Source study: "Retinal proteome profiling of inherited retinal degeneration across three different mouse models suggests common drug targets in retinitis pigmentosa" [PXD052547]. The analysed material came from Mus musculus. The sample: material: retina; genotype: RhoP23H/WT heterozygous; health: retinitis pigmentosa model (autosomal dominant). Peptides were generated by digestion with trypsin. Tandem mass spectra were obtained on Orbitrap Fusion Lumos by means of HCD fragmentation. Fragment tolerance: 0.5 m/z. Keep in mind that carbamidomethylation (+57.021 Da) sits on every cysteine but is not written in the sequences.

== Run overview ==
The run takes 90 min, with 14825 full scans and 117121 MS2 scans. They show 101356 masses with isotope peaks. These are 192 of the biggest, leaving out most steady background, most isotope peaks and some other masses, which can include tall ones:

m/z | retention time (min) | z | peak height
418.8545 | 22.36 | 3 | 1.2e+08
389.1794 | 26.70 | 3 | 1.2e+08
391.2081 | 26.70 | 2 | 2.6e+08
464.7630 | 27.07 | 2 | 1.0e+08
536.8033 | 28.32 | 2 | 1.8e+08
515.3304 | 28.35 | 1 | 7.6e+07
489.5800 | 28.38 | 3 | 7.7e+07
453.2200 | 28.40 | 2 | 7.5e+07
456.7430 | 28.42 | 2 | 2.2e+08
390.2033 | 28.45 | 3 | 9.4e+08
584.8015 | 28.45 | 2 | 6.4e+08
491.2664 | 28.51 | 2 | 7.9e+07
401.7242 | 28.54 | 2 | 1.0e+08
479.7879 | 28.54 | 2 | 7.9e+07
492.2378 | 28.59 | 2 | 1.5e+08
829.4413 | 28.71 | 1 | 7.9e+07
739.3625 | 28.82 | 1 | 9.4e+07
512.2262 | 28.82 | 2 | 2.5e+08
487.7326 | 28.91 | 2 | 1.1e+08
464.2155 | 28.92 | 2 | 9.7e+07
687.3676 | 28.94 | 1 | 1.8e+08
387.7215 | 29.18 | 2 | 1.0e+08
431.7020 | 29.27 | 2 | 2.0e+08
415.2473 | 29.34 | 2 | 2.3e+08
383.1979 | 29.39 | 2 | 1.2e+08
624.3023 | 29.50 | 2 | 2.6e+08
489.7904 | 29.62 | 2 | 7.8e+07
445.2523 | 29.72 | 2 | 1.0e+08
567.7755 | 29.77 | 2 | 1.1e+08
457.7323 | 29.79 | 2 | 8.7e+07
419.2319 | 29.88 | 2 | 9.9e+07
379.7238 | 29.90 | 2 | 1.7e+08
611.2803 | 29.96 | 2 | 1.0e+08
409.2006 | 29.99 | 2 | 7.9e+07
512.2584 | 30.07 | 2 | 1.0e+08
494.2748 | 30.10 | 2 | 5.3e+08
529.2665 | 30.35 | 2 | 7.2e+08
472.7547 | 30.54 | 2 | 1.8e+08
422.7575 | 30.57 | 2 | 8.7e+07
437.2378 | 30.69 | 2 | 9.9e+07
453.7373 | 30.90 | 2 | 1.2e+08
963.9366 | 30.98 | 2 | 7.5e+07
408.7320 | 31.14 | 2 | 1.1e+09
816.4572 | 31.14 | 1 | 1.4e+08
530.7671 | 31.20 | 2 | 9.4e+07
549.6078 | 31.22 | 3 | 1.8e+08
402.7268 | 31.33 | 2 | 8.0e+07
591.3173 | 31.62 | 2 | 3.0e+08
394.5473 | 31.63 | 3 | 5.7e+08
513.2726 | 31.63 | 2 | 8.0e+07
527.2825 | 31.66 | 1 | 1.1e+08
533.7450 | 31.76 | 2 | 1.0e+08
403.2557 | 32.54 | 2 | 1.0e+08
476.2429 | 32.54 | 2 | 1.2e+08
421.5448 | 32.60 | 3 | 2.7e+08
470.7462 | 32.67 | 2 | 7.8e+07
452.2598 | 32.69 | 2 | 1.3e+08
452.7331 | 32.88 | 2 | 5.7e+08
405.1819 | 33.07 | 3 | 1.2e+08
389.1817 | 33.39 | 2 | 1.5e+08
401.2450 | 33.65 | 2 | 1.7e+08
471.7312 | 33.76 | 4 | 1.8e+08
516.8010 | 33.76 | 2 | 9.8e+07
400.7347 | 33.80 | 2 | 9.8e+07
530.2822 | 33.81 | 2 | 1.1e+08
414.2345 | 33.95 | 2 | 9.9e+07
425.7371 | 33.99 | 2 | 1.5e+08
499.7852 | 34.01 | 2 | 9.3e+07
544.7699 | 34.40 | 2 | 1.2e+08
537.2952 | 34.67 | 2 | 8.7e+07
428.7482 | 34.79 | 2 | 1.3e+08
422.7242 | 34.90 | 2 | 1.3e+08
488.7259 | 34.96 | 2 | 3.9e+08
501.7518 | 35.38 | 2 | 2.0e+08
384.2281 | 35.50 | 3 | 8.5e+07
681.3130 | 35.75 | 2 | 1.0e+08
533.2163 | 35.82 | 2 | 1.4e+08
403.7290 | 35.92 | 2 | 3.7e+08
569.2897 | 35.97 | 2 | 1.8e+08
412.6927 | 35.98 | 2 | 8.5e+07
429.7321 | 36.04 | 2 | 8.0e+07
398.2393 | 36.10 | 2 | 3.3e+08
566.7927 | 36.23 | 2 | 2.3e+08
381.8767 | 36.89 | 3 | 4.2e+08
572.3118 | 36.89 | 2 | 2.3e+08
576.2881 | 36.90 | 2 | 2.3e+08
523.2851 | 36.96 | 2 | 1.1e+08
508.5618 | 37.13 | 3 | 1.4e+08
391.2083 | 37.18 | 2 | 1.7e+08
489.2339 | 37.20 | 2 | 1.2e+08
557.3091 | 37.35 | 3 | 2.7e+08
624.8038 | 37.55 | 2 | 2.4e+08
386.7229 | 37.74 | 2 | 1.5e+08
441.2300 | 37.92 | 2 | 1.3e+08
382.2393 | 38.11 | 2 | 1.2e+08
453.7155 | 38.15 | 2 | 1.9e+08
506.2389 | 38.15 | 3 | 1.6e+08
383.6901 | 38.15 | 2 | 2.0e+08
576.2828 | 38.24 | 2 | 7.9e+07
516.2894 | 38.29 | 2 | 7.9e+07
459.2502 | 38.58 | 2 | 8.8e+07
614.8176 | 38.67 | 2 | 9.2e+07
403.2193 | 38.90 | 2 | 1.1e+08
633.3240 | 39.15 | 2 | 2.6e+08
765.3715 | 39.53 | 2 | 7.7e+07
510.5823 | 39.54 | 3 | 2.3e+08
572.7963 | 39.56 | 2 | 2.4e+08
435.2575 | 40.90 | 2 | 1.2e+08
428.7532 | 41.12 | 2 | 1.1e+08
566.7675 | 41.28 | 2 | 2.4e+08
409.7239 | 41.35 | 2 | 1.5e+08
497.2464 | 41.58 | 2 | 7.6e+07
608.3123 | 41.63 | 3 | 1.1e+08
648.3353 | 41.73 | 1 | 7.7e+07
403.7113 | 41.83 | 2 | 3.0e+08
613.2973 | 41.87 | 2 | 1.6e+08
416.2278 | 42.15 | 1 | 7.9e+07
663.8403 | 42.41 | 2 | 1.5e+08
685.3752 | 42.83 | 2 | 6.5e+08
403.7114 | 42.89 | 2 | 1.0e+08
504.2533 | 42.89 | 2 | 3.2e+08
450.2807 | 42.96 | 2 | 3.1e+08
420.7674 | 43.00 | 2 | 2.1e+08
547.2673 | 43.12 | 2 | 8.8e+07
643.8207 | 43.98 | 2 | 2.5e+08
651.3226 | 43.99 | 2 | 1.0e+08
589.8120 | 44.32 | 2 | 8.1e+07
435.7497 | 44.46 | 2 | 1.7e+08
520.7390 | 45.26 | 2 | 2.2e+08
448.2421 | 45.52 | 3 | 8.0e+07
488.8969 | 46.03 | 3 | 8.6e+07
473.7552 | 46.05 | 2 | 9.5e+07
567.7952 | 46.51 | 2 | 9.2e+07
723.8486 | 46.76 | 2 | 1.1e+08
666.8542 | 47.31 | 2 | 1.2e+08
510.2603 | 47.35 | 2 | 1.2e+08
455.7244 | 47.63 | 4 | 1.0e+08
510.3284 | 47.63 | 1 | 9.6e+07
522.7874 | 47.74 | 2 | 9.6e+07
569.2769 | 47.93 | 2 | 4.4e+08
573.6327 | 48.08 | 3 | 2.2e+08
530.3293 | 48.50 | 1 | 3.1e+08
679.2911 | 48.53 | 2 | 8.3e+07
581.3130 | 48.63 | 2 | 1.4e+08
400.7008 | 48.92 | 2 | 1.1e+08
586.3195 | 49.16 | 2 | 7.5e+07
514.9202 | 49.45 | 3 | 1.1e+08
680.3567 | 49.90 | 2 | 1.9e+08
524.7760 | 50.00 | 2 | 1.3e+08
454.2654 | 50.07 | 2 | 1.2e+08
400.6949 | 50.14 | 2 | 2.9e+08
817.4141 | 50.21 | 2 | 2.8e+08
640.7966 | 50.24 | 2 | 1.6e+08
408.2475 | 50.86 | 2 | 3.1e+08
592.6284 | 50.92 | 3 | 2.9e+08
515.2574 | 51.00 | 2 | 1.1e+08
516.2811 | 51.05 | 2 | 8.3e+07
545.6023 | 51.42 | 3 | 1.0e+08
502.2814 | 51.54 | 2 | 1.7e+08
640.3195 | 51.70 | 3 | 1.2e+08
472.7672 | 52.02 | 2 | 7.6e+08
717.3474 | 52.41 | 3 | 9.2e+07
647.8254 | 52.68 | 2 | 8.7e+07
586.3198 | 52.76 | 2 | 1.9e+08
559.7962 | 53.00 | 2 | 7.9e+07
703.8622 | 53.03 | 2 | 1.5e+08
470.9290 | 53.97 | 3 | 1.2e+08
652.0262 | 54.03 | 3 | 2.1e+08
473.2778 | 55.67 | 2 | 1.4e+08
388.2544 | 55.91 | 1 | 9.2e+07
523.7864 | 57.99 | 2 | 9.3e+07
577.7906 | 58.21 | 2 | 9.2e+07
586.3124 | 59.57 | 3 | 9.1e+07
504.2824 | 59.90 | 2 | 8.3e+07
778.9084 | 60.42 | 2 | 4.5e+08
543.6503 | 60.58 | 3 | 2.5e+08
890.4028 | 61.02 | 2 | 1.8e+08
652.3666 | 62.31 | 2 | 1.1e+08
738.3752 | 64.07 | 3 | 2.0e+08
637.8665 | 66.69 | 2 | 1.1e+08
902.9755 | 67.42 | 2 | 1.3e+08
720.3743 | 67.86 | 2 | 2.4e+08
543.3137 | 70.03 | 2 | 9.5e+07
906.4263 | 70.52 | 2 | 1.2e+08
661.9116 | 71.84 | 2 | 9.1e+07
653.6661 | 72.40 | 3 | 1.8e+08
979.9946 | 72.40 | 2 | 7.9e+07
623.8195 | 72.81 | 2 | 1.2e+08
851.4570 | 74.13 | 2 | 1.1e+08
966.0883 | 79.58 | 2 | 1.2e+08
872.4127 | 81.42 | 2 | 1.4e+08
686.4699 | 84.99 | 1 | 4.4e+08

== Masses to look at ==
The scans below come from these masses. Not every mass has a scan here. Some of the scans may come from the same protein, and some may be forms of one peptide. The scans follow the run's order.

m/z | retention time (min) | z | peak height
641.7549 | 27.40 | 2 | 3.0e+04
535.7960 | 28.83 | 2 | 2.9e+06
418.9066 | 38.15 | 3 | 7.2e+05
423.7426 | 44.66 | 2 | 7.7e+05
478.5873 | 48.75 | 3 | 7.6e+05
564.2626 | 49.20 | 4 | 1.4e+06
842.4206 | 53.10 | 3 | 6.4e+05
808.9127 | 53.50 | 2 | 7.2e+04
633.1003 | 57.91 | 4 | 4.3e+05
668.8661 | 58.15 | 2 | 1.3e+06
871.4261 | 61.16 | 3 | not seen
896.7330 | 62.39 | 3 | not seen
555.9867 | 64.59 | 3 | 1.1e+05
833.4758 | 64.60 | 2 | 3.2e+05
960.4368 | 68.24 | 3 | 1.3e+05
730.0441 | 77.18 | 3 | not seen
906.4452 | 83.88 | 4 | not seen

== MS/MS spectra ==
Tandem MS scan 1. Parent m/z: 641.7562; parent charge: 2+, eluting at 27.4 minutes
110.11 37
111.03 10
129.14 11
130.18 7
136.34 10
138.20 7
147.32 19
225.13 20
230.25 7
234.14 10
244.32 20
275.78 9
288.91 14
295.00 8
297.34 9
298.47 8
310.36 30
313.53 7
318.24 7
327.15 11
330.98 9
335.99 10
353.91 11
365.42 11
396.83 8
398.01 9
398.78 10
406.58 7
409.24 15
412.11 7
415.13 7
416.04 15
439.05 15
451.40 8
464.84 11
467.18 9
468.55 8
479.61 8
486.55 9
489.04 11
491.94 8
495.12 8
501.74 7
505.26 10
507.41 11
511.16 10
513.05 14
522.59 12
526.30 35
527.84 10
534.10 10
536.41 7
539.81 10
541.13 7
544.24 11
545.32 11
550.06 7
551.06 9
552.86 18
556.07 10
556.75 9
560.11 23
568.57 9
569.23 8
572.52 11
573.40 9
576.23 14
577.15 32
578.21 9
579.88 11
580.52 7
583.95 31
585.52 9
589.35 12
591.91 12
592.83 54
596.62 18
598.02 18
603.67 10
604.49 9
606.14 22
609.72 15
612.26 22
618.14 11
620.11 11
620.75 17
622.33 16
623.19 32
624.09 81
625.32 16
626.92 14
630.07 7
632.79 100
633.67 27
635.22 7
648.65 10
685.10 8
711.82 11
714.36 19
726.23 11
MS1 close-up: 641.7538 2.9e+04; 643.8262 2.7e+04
Top hit: HSENTCDEYK (prob. 99%)
Source protein: Histone-lysine N-methyltransferase SETD2 (Setd2, E9Q5F9)
Assignments: 147.32 (y1); 310.36 (y2); 714.36 (y5); 225.13 (b2); 569.23 (b5); 129.14 (y1-H2O); 536.41 (y4-H2O); 451.40 (b4-NH3); 632.79 (precursor-H2O^2); 136.34 (imm. Y)

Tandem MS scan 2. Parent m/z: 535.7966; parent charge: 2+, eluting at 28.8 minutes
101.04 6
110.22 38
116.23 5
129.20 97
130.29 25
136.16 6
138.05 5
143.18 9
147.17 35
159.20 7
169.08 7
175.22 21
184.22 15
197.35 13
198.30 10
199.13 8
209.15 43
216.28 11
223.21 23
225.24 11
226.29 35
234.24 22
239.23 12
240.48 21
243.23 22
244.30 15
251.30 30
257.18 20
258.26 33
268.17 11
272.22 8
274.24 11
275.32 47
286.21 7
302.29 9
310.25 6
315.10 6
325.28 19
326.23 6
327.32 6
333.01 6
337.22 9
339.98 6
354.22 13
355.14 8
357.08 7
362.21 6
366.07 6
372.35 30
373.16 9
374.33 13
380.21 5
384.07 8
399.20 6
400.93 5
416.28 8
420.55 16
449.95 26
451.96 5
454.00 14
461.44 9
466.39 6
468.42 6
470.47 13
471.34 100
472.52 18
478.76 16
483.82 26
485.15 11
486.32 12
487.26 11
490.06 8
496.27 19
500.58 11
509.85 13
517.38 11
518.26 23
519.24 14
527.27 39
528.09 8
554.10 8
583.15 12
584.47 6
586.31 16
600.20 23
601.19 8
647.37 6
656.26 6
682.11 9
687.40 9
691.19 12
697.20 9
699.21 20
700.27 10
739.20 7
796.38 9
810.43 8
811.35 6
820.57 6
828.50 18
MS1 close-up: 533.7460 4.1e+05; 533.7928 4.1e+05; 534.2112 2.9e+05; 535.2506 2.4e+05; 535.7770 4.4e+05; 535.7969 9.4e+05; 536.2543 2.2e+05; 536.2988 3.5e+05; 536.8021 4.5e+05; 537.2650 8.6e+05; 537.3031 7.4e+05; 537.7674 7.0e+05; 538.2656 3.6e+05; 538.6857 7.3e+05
Top hit: QEVIQTPAGK (prob. 75%); AVLDANDPKK (prob. 10%); another sequence or form (prob. 15%)
Different peptides fit this precursor.
Source protein: Regulator of sex-limitation candidate 24 (Krbox5, Q7M6W7), if the peptide is right
Assignments for the leading candidate: 147.17 (y1); 275.32 (y3); 372.35 (y4); 258.26 (b2); 470.47 (b4); 129.20 (y1-H2O); 584.47 (y6-NH3); 527.27 (precursor-H2O^2); 373.16 (y4 13C)

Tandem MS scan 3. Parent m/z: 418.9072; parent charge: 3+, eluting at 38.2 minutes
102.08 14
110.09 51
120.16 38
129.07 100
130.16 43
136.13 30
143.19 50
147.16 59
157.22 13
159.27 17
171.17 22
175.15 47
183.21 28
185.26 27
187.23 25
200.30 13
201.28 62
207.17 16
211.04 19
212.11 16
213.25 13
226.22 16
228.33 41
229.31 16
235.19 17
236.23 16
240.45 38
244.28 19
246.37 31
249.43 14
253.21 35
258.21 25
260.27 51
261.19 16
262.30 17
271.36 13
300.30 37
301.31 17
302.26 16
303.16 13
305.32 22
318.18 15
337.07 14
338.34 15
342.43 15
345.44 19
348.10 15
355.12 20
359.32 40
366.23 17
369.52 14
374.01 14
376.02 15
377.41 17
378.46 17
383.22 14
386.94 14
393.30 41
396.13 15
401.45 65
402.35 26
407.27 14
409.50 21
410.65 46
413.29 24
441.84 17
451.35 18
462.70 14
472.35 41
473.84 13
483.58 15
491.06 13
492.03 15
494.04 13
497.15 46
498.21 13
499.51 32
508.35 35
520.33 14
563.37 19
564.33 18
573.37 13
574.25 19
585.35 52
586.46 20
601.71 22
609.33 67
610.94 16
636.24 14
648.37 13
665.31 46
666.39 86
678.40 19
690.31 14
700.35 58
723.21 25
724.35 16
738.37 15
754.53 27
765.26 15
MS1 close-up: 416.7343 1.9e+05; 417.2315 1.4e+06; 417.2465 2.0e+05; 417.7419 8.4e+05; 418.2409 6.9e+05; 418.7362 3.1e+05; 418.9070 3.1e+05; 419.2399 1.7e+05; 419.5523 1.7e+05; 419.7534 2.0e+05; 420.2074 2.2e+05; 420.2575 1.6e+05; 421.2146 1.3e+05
Top hit: EQDKPANLVLK (prob. 99%)
Source protein: Peptidyl-prolyl cis-trans isomerase-like 4 (Ppil4, Q9CXG3)
Assignments: 147.16 (y1); 260.27 (y2); 359.32 (y3); 472.35 (y4); 754.53 (y7); 441.84 (y8^2); 499.51 (y9^2); 563.37 (y10^2); 258.21 (b2); 129.07 (y1-H2O); 102.08 (a1)

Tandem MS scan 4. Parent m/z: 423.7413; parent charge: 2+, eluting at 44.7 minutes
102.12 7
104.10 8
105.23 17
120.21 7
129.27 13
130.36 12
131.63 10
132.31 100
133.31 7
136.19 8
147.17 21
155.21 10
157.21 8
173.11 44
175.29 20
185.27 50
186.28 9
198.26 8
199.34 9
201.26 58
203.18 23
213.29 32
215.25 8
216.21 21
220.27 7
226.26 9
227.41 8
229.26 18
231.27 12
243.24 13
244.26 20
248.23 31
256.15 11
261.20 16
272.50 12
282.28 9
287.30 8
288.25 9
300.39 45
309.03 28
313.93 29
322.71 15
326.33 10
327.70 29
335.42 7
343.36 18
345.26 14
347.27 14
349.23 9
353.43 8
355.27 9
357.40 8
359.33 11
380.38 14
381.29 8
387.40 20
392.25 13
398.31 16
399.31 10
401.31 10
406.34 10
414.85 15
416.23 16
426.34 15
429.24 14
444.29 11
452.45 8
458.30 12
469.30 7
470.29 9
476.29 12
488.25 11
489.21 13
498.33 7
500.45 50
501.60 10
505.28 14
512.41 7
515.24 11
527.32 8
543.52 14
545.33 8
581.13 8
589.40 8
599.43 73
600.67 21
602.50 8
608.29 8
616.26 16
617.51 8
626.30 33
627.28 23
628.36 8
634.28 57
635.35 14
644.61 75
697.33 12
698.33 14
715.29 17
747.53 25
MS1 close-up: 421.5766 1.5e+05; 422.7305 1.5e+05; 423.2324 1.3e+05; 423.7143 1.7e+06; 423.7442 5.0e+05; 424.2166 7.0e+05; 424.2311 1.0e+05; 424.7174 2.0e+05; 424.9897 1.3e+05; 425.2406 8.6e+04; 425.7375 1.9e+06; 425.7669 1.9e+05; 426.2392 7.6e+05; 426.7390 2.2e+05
Top hit: MATPVVTK (prob. 95%)
Source protein: Katanin p80 WD40 repeat-containing subunit B1 (Katnb1, Q8BG40)
Assignments: 147.17 (y1); 248.23 (y2); 347.27 (y3); 543.52 (y5); 644.61 (y6); 203.18 (b2); 401.31 (b4); 500.45 (b5); 599.43 (b6); 414.85 (precursor-H2O^2); 501.60 (b5 13C)

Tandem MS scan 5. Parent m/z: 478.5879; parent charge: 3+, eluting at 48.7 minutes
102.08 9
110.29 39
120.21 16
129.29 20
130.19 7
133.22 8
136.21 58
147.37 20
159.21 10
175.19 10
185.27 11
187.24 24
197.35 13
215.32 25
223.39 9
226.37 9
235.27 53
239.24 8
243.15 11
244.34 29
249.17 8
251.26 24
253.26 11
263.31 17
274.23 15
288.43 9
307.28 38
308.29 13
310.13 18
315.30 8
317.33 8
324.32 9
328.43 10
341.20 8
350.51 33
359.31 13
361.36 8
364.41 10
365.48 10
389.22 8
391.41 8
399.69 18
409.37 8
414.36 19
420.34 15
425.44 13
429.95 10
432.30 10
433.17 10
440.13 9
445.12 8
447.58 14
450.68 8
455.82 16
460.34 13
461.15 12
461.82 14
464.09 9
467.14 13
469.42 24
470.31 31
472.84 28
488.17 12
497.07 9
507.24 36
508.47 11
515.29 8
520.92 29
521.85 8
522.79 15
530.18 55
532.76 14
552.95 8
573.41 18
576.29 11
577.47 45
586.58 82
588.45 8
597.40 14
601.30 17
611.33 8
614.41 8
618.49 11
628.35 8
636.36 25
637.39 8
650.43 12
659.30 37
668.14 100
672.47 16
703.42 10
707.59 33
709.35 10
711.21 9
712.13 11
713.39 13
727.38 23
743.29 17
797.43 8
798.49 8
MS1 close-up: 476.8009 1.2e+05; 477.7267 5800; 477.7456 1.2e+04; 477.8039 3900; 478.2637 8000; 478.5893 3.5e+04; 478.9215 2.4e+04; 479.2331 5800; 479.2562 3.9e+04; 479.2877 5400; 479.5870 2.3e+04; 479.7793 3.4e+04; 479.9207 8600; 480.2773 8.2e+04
Top hit: VYLHTLAESICK (prob. 99%)
Source protein: Guanylate cyclase soluble subunit alpha-1 (Gucy1a1, Q9ERL9)
Assignments: 147.37 (y1); 307.28 (y2); 420.34 (y3); 507.24 (y4); 636.36 (y5); 707.59 (y6); 530.18 (y9^2); 586.58 (y10^2); 668.14 (y11^2); 263.31 (b2); 614.41 (b5); 727.38 (b6); 364.41 (b6^2); 235.27 (a2); 110.29 (imm. H); 136.21 (imm. Y); 637.39 (y5 13C)

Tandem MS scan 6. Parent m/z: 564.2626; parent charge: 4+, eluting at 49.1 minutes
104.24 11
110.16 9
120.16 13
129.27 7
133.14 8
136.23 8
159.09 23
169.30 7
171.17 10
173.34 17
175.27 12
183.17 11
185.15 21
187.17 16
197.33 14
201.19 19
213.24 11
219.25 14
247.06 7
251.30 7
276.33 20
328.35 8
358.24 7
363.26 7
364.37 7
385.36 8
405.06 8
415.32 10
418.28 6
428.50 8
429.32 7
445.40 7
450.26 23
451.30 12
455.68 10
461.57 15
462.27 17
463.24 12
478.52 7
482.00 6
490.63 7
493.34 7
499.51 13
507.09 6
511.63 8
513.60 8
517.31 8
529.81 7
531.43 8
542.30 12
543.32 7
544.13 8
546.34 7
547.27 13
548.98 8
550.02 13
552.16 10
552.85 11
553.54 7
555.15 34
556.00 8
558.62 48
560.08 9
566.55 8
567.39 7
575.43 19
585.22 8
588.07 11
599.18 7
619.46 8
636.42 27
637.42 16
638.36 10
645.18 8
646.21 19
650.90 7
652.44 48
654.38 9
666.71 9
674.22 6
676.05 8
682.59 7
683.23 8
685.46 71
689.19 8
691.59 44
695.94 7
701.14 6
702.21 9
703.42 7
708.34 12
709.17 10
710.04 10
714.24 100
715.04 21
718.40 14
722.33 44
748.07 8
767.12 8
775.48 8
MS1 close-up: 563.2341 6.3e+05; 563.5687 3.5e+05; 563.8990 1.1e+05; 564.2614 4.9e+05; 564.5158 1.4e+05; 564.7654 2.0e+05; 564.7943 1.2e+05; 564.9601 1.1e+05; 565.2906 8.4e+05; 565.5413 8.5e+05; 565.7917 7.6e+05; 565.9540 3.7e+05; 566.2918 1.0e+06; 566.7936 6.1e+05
Top hit: ISVCDEDKFGHNEFIGETR at M+1 (prob. 50%); ISVCDEDKFGHN(deam)EFIGETR (prob. 35%); another sequence or form (prob. 15%)
A deamidated peptide is hard to tell from a heavier isotope of the unmodified one.
Source protein: Rabphilin-3A (Rph3a, P47708)
Assignments for the leading candidate: 175.27 (y1); 276.33 (y2); 462.27 (y4); 722.33 (y6); 552.16 (y9^2); 775.48 (y13^2); 652.44 (y16^3); 685.46 (y17^3); 714.24 (y18^3); 201.19 (b2); 702.21 (b12^2); 183.17 (b2-H2O); 575.43 (y5 or b5); 110.16 (imm. H); 120.16 (imm. F)

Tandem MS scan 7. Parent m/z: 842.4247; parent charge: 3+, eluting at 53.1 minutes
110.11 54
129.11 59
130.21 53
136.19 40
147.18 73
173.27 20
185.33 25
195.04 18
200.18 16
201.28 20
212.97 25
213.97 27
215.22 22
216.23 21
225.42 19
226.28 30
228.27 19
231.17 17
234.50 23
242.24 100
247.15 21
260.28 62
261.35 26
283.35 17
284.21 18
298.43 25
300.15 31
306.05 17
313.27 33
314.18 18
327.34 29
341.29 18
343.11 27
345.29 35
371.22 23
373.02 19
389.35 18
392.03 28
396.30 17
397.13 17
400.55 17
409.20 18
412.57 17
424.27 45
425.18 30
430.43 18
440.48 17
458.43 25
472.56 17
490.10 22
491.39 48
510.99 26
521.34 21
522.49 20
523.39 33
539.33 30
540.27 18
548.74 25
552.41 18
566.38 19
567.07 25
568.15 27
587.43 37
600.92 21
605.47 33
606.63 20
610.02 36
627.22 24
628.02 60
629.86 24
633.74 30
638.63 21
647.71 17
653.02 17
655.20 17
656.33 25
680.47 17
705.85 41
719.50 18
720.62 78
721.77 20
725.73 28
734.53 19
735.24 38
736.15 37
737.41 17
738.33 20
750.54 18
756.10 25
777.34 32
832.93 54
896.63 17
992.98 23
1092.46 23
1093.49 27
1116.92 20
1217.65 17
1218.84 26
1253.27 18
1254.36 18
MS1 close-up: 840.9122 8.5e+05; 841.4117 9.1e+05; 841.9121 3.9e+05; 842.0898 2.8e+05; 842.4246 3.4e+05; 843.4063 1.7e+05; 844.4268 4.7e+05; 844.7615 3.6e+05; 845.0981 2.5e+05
Top hit: GAIVTVSSGSCCKPTPQLAAFSASK at M+1 (prob. 90%)
Source protein: Inactive hydroxysteroid dehydrogenase-like protein 1 (Hsdl1, Q8BTX9)
Assignments: 147.18 (y1); 539.33 (y5); 1217.65 (y12); 129.11 (b2); 242.24 (b3); 341.29 (b4); 521.34 (y5-H2O); 424.27 (b5-H2O); 523.39 (b6-H2O)

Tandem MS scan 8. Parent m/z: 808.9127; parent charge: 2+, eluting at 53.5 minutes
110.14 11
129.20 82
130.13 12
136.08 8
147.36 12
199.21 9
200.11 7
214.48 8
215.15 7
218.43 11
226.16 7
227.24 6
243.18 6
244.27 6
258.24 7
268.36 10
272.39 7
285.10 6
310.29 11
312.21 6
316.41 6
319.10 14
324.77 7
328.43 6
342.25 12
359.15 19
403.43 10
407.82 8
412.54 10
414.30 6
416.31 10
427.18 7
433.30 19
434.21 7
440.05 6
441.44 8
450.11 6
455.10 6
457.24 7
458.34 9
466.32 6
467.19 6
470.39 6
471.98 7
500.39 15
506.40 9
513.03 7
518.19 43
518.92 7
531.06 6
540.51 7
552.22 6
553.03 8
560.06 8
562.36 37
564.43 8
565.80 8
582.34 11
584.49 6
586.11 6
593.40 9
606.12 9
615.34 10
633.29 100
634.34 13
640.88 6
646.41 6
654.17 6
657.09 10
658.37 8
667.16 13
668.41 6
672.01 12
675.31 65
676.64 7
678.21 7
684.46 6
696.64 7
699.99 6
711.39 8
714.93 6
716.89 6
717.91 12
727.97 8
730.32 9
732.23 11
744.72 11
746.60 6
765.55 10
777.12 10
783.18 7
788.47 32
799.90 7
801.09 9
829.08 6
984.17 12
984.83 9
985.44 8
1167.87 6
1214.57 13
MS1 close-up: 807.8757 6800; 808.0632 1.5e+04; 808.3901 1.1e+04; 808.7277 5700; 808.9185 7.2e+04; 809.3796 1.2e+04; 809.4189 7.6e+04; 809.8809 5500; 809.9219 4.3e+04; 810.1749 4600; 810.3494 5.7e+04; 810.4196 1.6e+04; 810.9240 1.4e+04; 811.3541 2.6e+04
Top hit: (pyro)-QYKDDPVILENTAK (prob. 99%)
Source protein: ABPA20 (Scgb1b20, E9PWZ2)
Assignments: 147.36 (y1); 319.10 (y3); 433.30 (y4); 562.36 (y5); 675.31 (y6); 788.47 (y7); 984.83 (y9); 1214.57 (y11); 672.01 (y12^2); 403.43 (b3); 518.19 (b4); 633.29 (b5); 730.32 (b6); 129.20 (y1-H2O); 416.31 (y4-NH3); 658.37 (y6-NH3); 258.24 (b2-NH3); 500.39 (b4-H2O); 615.34 (b5-H2O); 136.08 (imm. Y); 434.21 (y4 13C); 634.34 (b5 13C)

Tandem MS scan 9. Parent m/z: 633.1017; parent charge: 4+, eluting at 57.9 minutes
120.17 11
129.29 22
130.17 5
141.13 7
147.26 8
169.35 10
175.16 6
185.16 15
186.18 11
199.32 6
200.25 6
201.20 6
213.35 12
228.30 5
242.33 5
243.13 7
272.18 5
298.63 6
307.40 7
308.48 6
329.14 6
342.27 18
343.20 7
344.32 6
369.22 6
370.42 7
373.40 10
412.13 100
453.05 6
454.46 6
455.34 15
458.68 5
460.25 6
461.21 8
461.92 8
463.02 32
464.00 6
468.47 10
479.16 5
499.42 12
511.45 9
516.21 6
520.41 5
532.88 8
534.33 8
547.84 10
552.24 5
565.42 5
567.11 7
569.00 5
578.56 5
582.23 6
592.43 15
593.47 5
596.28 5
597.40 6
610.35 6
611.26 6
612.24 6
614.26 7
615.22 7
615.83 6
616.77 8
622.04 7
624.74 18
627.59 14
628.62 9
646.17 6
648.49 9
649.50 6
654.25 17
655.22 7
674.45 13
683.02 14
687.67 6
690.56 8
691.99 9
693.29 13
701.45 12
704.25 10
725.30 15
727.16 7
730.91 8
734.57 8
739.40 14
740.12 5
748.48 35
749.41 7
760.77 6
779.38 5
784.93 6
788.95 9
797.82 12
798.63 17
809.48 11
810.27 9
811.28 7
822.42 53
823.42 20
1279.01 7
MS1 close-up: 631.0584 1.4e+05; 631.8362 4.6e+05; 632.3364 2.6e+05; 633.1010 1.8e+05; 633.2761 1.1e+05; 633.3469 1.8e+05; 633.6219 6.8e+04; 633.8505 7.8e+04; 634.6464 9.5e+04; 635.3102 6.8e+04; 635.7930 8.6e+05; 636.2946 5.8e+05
Top hit: STKPSLSPGKPQSSLVIPASLFCK (prob. 99%)
Source protein: Guanylate cyclase soluble subunit alpha-1 (Gucy1a1, Q9ERL9)
Assignments: 147.26 (y1); 654.25 (y5); 725.30 (y6); 822.42 (y7); 412.13 (y7^2); 468.47 (y8^2); 614.26 (b6); 701.45 (b7); 648.49 (b13^2); 691.99 (b14^2); 748.48 (b15^2); 499.42 (b15^3); 797.82 (b16^2); 597.40 (b6-NH3); 683.02 (b14-H2O^2); 739.40 (b15-H2O^2); 788.95 (b16-H2O^2); 120.17 (imm. F); 655.22 (y5 13C); 823.42 (y7 13C)

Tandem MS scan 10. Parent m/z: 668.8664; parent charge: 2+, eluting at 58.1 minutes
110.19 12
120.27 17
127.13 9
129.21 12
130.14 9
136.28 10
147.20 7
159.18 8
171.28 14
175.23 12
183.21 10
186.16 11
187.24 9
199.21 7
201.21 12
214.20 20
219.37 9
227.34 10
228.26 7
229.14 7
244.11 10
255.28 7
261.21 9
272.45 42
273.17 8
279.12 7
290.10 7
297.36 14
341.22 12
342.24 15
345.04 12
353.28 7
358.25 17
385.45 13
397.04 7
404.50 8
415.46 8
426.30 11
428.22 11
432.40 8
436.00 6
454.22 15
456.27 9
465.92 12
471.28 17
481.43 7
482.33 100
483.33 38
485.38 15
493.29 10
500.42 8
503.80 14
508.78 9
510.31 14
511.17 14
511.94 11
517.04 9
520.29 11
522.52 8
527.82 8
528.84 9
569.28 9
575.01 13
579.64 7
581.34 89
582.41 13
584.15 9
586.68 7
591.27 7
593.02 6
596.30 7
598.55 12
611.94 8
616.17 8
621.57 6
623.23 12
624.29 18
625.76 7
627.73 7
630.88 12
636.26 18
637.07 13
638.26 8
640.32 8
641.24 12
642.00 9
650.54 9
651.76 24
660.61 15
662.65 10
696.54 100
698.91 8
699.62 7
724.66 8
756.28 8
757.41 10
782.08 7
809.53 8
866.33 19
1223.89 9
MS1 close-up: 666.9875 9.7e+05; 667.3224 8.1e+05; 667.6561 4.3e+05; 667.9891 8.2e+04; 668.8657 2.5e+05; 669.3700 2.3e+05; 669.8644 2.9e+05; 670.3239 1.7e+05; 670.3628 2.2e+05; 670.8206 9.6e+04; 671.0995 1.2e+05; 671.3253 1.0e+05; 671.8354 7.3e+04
Top hit: IGGNEGIDVPIPR (prob. 99%)
Source protein: Far upstream element-binding protein 1 (Fubp1, Q91WJ8)
Assignments: 175.23 (y1); 272.45 (y2); 385.45 (y3); 482.33 (y4); 581.34 (y5); 696.54 (y6); 809.53 (y7); 584.15 (y11^2); 1223.89 (y12); 171.28 (b2); 342.24 (b4); 471.28 (b5); 641.24 (b7); 756.28 (b8); 255.28 (y2-NH3); 454.22 (b5-NH3); 510.31 (b6-H2O); 511.17 (b6-NH3); 624.29 (b7-NH3); 483.33 (y4 13C); 582.41 (y5 13C)

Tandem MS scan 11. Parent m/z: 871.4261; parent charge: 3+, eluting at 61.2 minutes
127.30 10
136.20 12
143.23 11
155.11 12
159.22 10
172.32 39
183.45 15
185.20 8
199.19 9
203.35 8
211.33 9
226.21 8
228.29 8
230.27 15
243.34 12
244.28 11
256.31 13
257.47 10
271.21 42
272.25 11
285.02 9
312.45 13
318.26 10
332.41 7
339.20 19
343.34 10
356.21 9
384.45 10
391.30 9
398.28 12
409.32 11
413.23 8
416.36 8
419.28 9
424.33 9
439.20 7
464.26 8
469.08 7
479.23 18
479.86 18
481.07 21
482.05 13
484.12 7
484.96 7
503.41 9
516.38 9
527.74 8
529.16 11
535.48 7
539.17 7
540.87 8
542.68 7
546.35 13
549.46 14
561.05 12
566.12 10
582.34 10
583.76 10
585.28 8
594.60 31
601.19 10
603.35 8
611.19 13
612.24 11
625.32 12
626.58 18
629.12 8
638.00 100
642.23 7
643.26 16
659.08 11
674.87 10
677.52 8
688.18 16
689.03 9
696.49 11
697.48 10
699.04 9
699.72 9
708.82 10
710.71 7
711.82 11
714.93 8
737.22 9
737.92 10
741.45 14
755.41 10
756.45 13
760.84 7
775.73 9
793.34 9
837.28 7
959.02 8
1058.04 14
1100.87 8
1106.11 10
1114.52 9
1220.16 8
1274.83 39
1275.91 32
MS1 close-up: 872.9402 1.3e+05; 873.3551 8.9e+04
Top hit: GNVLNLN(deam)GAGDPLTPGYPANEHAYR at M+1 (prob. 70%); GNVLN(deam)LNGAGDPLTPGYPANEHAYR at M+1 (prob. 20%); another sequence or form (prob. 10%)
Source protein: Glutamate carboxypeptidase 2 (Folh1, O35409)
Assignments for the leading candidate: 409.32 (y3); 546.35 (y4); 561.05 (y9^2); 1274.83 (y11); 638.00 (y11^2); 793.34 (y14^2); 1114.52 (y21^2); 172.32 (b2); 271.21 (b3); 384.45 (b4); 391.30 (y3-H2O); 155.11 (b2-NH3); 136.20 (imm. Y); 1275.91 (y11 13C)

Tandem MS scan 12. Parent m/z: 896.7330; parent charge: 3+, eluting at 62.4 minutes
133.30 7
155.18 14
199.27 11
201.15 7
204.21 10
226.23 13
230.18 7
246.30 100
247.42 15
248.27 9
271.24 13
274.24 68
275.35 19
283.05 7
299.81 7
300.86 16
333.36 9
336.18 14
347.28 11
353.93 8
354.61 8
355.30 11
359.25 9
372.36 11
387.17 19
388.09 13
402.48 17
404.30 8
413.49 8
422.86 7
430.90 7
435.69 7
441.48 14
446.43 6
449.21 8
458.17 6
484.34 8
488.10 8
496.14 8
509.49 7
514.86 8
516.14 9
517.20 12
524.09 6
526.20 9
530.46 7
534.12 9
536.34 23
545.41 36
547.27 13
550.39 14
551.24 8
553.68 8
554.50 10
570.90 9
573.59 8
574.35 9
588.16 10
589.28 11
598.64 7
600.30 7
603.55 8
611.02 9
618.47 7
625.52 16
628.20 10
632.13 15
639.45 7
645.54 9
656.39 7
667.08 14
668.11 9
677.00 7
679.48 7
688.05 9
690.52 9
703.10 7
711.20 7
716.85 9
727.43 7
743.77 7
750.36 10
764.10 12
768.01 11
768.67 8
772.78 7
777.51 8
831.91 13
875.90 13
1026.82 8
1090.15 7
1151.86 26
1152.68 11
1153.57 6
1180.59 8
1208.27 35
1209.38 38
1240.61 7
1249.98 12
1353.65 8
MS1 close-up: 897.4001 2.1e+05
Top hit: unassigned

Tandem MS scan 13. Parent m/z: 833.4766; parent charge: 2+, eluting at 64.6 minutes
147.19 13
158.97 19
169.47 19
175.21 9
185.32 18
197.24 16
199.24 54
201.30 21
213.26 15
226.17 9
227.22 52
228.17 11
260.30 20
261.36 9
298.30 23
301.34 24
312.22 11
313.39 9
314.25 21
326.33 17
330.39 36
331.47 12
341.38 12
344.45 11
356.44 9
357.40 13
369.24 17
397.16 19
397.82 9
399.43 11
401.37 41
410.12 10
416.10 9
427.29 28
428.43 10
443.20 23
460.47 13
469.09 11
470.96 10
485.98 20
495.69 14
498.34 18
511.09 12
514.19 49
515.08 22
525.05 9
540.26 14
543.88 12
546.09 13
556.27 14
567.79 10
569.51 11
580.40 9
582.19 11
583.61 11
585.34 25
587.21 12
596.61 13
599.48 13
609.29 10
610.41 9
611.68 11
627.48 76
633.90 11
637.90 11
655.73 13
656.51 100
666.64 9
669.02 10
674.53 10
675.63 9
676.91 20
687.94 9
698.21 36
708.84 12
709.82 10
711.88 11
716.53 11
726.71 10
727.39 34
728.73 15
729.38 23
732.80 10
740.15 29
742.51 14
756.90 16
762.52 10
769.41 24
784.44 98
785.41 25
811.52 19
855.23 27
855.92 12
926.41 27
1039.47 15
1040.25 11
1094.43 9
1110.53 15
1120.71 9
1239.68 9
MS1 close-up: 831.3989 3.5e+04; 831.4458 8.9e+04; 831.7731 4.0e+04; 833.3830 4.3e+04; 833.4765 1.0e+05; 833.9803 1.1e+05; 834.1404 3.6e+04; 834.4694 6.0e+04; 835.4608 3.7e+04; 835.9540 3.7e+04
Top hit: IIAEEAIAAGAPVEALK (prob. 99%)
Source protein: Guanylate cyclase soluble subunit alpha-1 (Gucy1a1, Q9ERL9)
Assignments: 147.19 (y1); 260.30 (y2); 460.47 (y4); 656.51 (y6); 727.39 (y7); 784.44 (y8); 926.41 (y10); 1039.47 (y11); 1110.53 (y12); 1239.68 (y13); 227.22 (b2); 298.30 (b3); 427.29 (b4); 556.27 (b5); 627.48 (b6); 811.52 (b8); 609.29 (b6-H2O); 199.24 (a2); 428.43 (b4 13C); 785.41 (y8 13C)

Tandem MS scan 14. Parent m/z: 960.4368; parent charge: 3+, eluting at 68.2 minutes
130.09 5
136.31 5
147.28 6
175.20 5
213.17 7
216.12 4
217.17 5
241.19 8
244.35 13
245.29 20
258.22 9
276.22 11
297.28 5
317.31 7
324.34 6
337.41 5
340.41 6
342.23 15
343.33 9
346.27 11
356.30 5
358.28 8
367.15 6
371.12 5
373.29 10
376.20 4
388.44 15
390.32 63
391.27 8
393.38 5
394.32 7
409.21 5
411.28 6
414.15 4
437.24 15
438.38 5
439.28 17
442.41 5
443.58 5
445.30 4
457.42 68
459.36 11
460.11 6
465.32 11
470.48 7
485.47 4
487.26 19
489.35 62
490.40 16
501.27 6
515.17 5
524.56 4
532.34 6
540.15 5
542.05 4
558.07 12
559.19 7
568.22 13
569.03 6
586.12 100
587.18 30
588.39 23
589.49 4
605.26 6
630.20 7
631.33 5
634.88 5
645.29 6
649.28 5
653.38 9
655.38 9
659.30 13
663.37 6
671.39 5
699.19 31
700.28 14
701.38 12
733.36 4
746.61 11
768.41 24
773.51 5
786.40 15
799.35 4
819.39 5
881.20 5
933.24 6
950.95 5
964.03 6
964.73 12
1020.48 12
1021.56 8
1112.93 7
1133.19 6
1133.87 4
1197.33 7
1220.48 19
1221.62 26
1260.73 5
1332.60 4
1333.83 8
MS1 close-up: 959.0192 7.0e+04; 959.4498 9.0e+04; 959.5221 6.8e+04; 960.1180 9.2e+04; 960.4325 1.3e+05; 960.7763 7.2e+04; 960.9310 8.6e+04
Top hit: MGQAVPAPAGAPPGGQ(deam)PDYSAAWAEYYR (prob. 40%); MGQAVPAPAGAPPGGQPDYSAAWAEYYR at M+1 (prob. 5%); another sequence or form (prob. 55%)
A deamidated peptide is hard to tell from a heavier isotope of the unmodified one.
Source protein: Far upstream element-binding protein 1 (Fubp1, Q91WJ8), if the peptide is right
Assignments for the leading candidate: 175.20 (y1); 501.27 (y3); 746.61 (y12^2); 1197.33 (y23^2); 317.31 (b3); 388.44 (b4); 487.26 (b5); 244.35 (b5^2); 655.38 (b7); 459.36 (a5)

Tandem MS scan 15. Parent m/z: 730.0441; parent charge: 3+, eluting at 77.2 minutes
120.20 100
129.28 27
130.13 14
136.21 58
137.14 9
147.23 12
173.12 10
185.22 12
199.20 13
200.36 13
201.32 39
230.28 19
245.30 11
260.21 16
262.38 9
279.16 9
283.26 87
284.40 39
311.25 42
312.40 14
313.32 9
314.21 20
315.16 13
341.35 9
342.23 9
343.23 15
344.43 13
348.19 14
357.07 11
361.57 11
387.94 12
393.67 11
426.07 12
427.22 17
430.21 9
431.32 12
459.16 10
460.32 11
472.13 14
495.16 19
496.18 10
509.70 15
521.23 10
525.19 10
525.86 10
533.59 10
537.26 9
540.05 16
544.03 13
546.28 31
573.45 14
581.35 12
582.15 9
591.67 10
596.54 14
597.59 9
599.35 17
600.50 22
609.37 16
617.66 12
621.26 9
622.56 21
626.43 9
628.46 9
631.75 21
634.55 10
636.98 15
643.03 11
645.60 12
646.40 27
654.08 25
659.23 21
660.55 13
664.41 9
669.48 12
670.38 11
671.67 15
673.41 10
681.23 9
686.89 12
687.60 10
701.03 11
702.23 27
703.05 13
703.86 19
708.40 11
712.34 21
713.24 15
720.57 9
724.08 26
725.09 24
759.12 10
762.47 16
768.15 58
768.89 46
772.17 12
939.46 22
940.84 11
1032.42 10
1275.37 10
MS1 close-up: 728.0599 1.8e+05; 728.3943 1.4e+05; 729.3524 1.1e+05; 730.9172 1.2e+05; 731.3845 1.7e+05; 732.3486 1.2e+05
Top hit: FYDNIEDMIGYRPLSLIK at M+1 (prob. 85%); another sequence or form (prob. 15%)
Source protein: Sodium- and chloride-dependent GABA transporter 3 (Slc6a11, P31650)
Assignments: 147.23 (y1); 260.21 (y2); 460.32 (y4); 573.45 (y5); 768.15 (y13^2); 311.25 (b2); 426.07 (b3); 283.26 (a2); 120.20 (imm. F); 136.21 (imm. Y)

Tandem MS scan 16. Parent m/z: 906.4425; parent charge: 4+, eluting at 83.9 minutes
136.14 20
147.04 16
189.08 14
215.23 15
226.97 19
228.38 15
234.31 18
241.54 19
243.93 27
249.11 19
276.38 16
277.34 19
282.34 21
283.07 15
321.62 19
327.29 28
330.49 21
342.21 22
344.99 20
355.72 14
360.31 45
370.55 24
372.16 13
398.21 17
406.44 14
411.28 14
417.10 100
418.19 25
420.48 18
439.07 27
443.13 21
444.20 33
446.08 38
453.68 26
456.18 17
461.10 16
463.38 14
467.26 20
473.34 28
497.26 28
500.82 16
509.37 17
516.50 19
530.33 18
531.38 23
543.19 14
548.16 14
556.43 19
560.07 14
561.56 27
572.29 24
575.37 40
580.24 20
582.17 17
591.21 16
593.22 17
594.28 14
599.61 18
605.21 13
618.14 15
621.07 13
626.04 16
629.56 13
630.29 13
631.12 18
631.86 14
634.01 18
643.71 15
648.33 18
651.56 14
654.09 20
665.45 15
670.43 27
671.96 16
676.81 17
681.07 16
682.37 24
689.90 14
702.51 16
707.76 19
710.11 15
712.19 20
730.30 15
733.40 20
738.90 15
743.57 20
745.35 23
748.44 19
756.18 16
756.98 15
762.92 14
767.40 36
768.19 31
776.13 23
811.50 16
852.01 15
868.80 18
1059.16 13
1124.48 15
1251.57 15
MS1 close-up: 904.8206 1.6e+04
Top hit: not identified

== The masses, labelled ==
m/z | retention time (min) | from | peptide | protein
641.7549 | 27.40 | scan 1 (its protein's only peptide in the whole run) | HSENTCDEYK | Setd2 (rests on one peptide)
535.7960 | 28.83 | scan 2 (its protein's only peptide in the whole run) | QEVIQTPAGK (uncertain) | Krbox5, if the peptide is right (rests on one peptide)
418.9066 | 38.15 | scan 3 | EQDKPANLVLK | Ppil4
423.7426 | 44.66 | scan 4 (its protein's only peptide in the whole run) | MATPVVTK | Katnb1 (rests on one peptide)
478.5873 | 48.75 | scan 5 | VYLHTLAESICK | Gucy1a1
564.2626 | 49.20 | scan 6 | ISVCDEDKFGHNEFIGETR at M+1 (uncertain) | Rph3a
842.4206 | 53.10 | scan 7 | GAIVTVSSGSCCKPTPQLAAFSASK at M+1 | Hsdl1
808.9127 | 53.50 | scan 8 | (pyro)-QYKDDPVILENTAK | Scgb1b20
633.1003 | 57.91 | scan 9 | STKPSLSPGKPQSSLVIPASLFCK | Gucy1a1
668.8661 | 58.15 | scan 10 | IGGNEGIDVPIPR | Fubp1
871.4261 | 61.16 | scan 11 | GNVLNLN(deam)GAGDPLTPGYPANEHAYR at M+1 (uncertain) | Folh1
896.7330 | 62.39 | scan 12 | unassigned | -
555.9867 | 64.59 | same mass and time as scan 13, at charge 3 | IIAEEAIAAGAPVEALK | Gucy1a1
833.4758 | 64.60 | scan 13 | IIAEEAIAAGAPVEALK | Gucy1a1
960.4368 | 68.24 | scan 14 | MGQAVPAPAGAPPGGQ(deam)PDYSAAWAEYYR (only a guess) | Fubp1, if the peptide is right
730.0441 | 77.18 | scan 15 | FYDNIEDMIGYRPLSLIK at M+1 | Slc6a11
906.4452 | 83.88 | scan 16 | unassigned | -

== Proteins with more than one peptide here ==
- Scans 5, 9 and 13: 3 peptides of Guanylate cyclase soluble subunit alpha-1 (Gucy1a1, Q9ERL9). These scans cover residues 69-80, 117-133 and 261-284 of its 691 residues.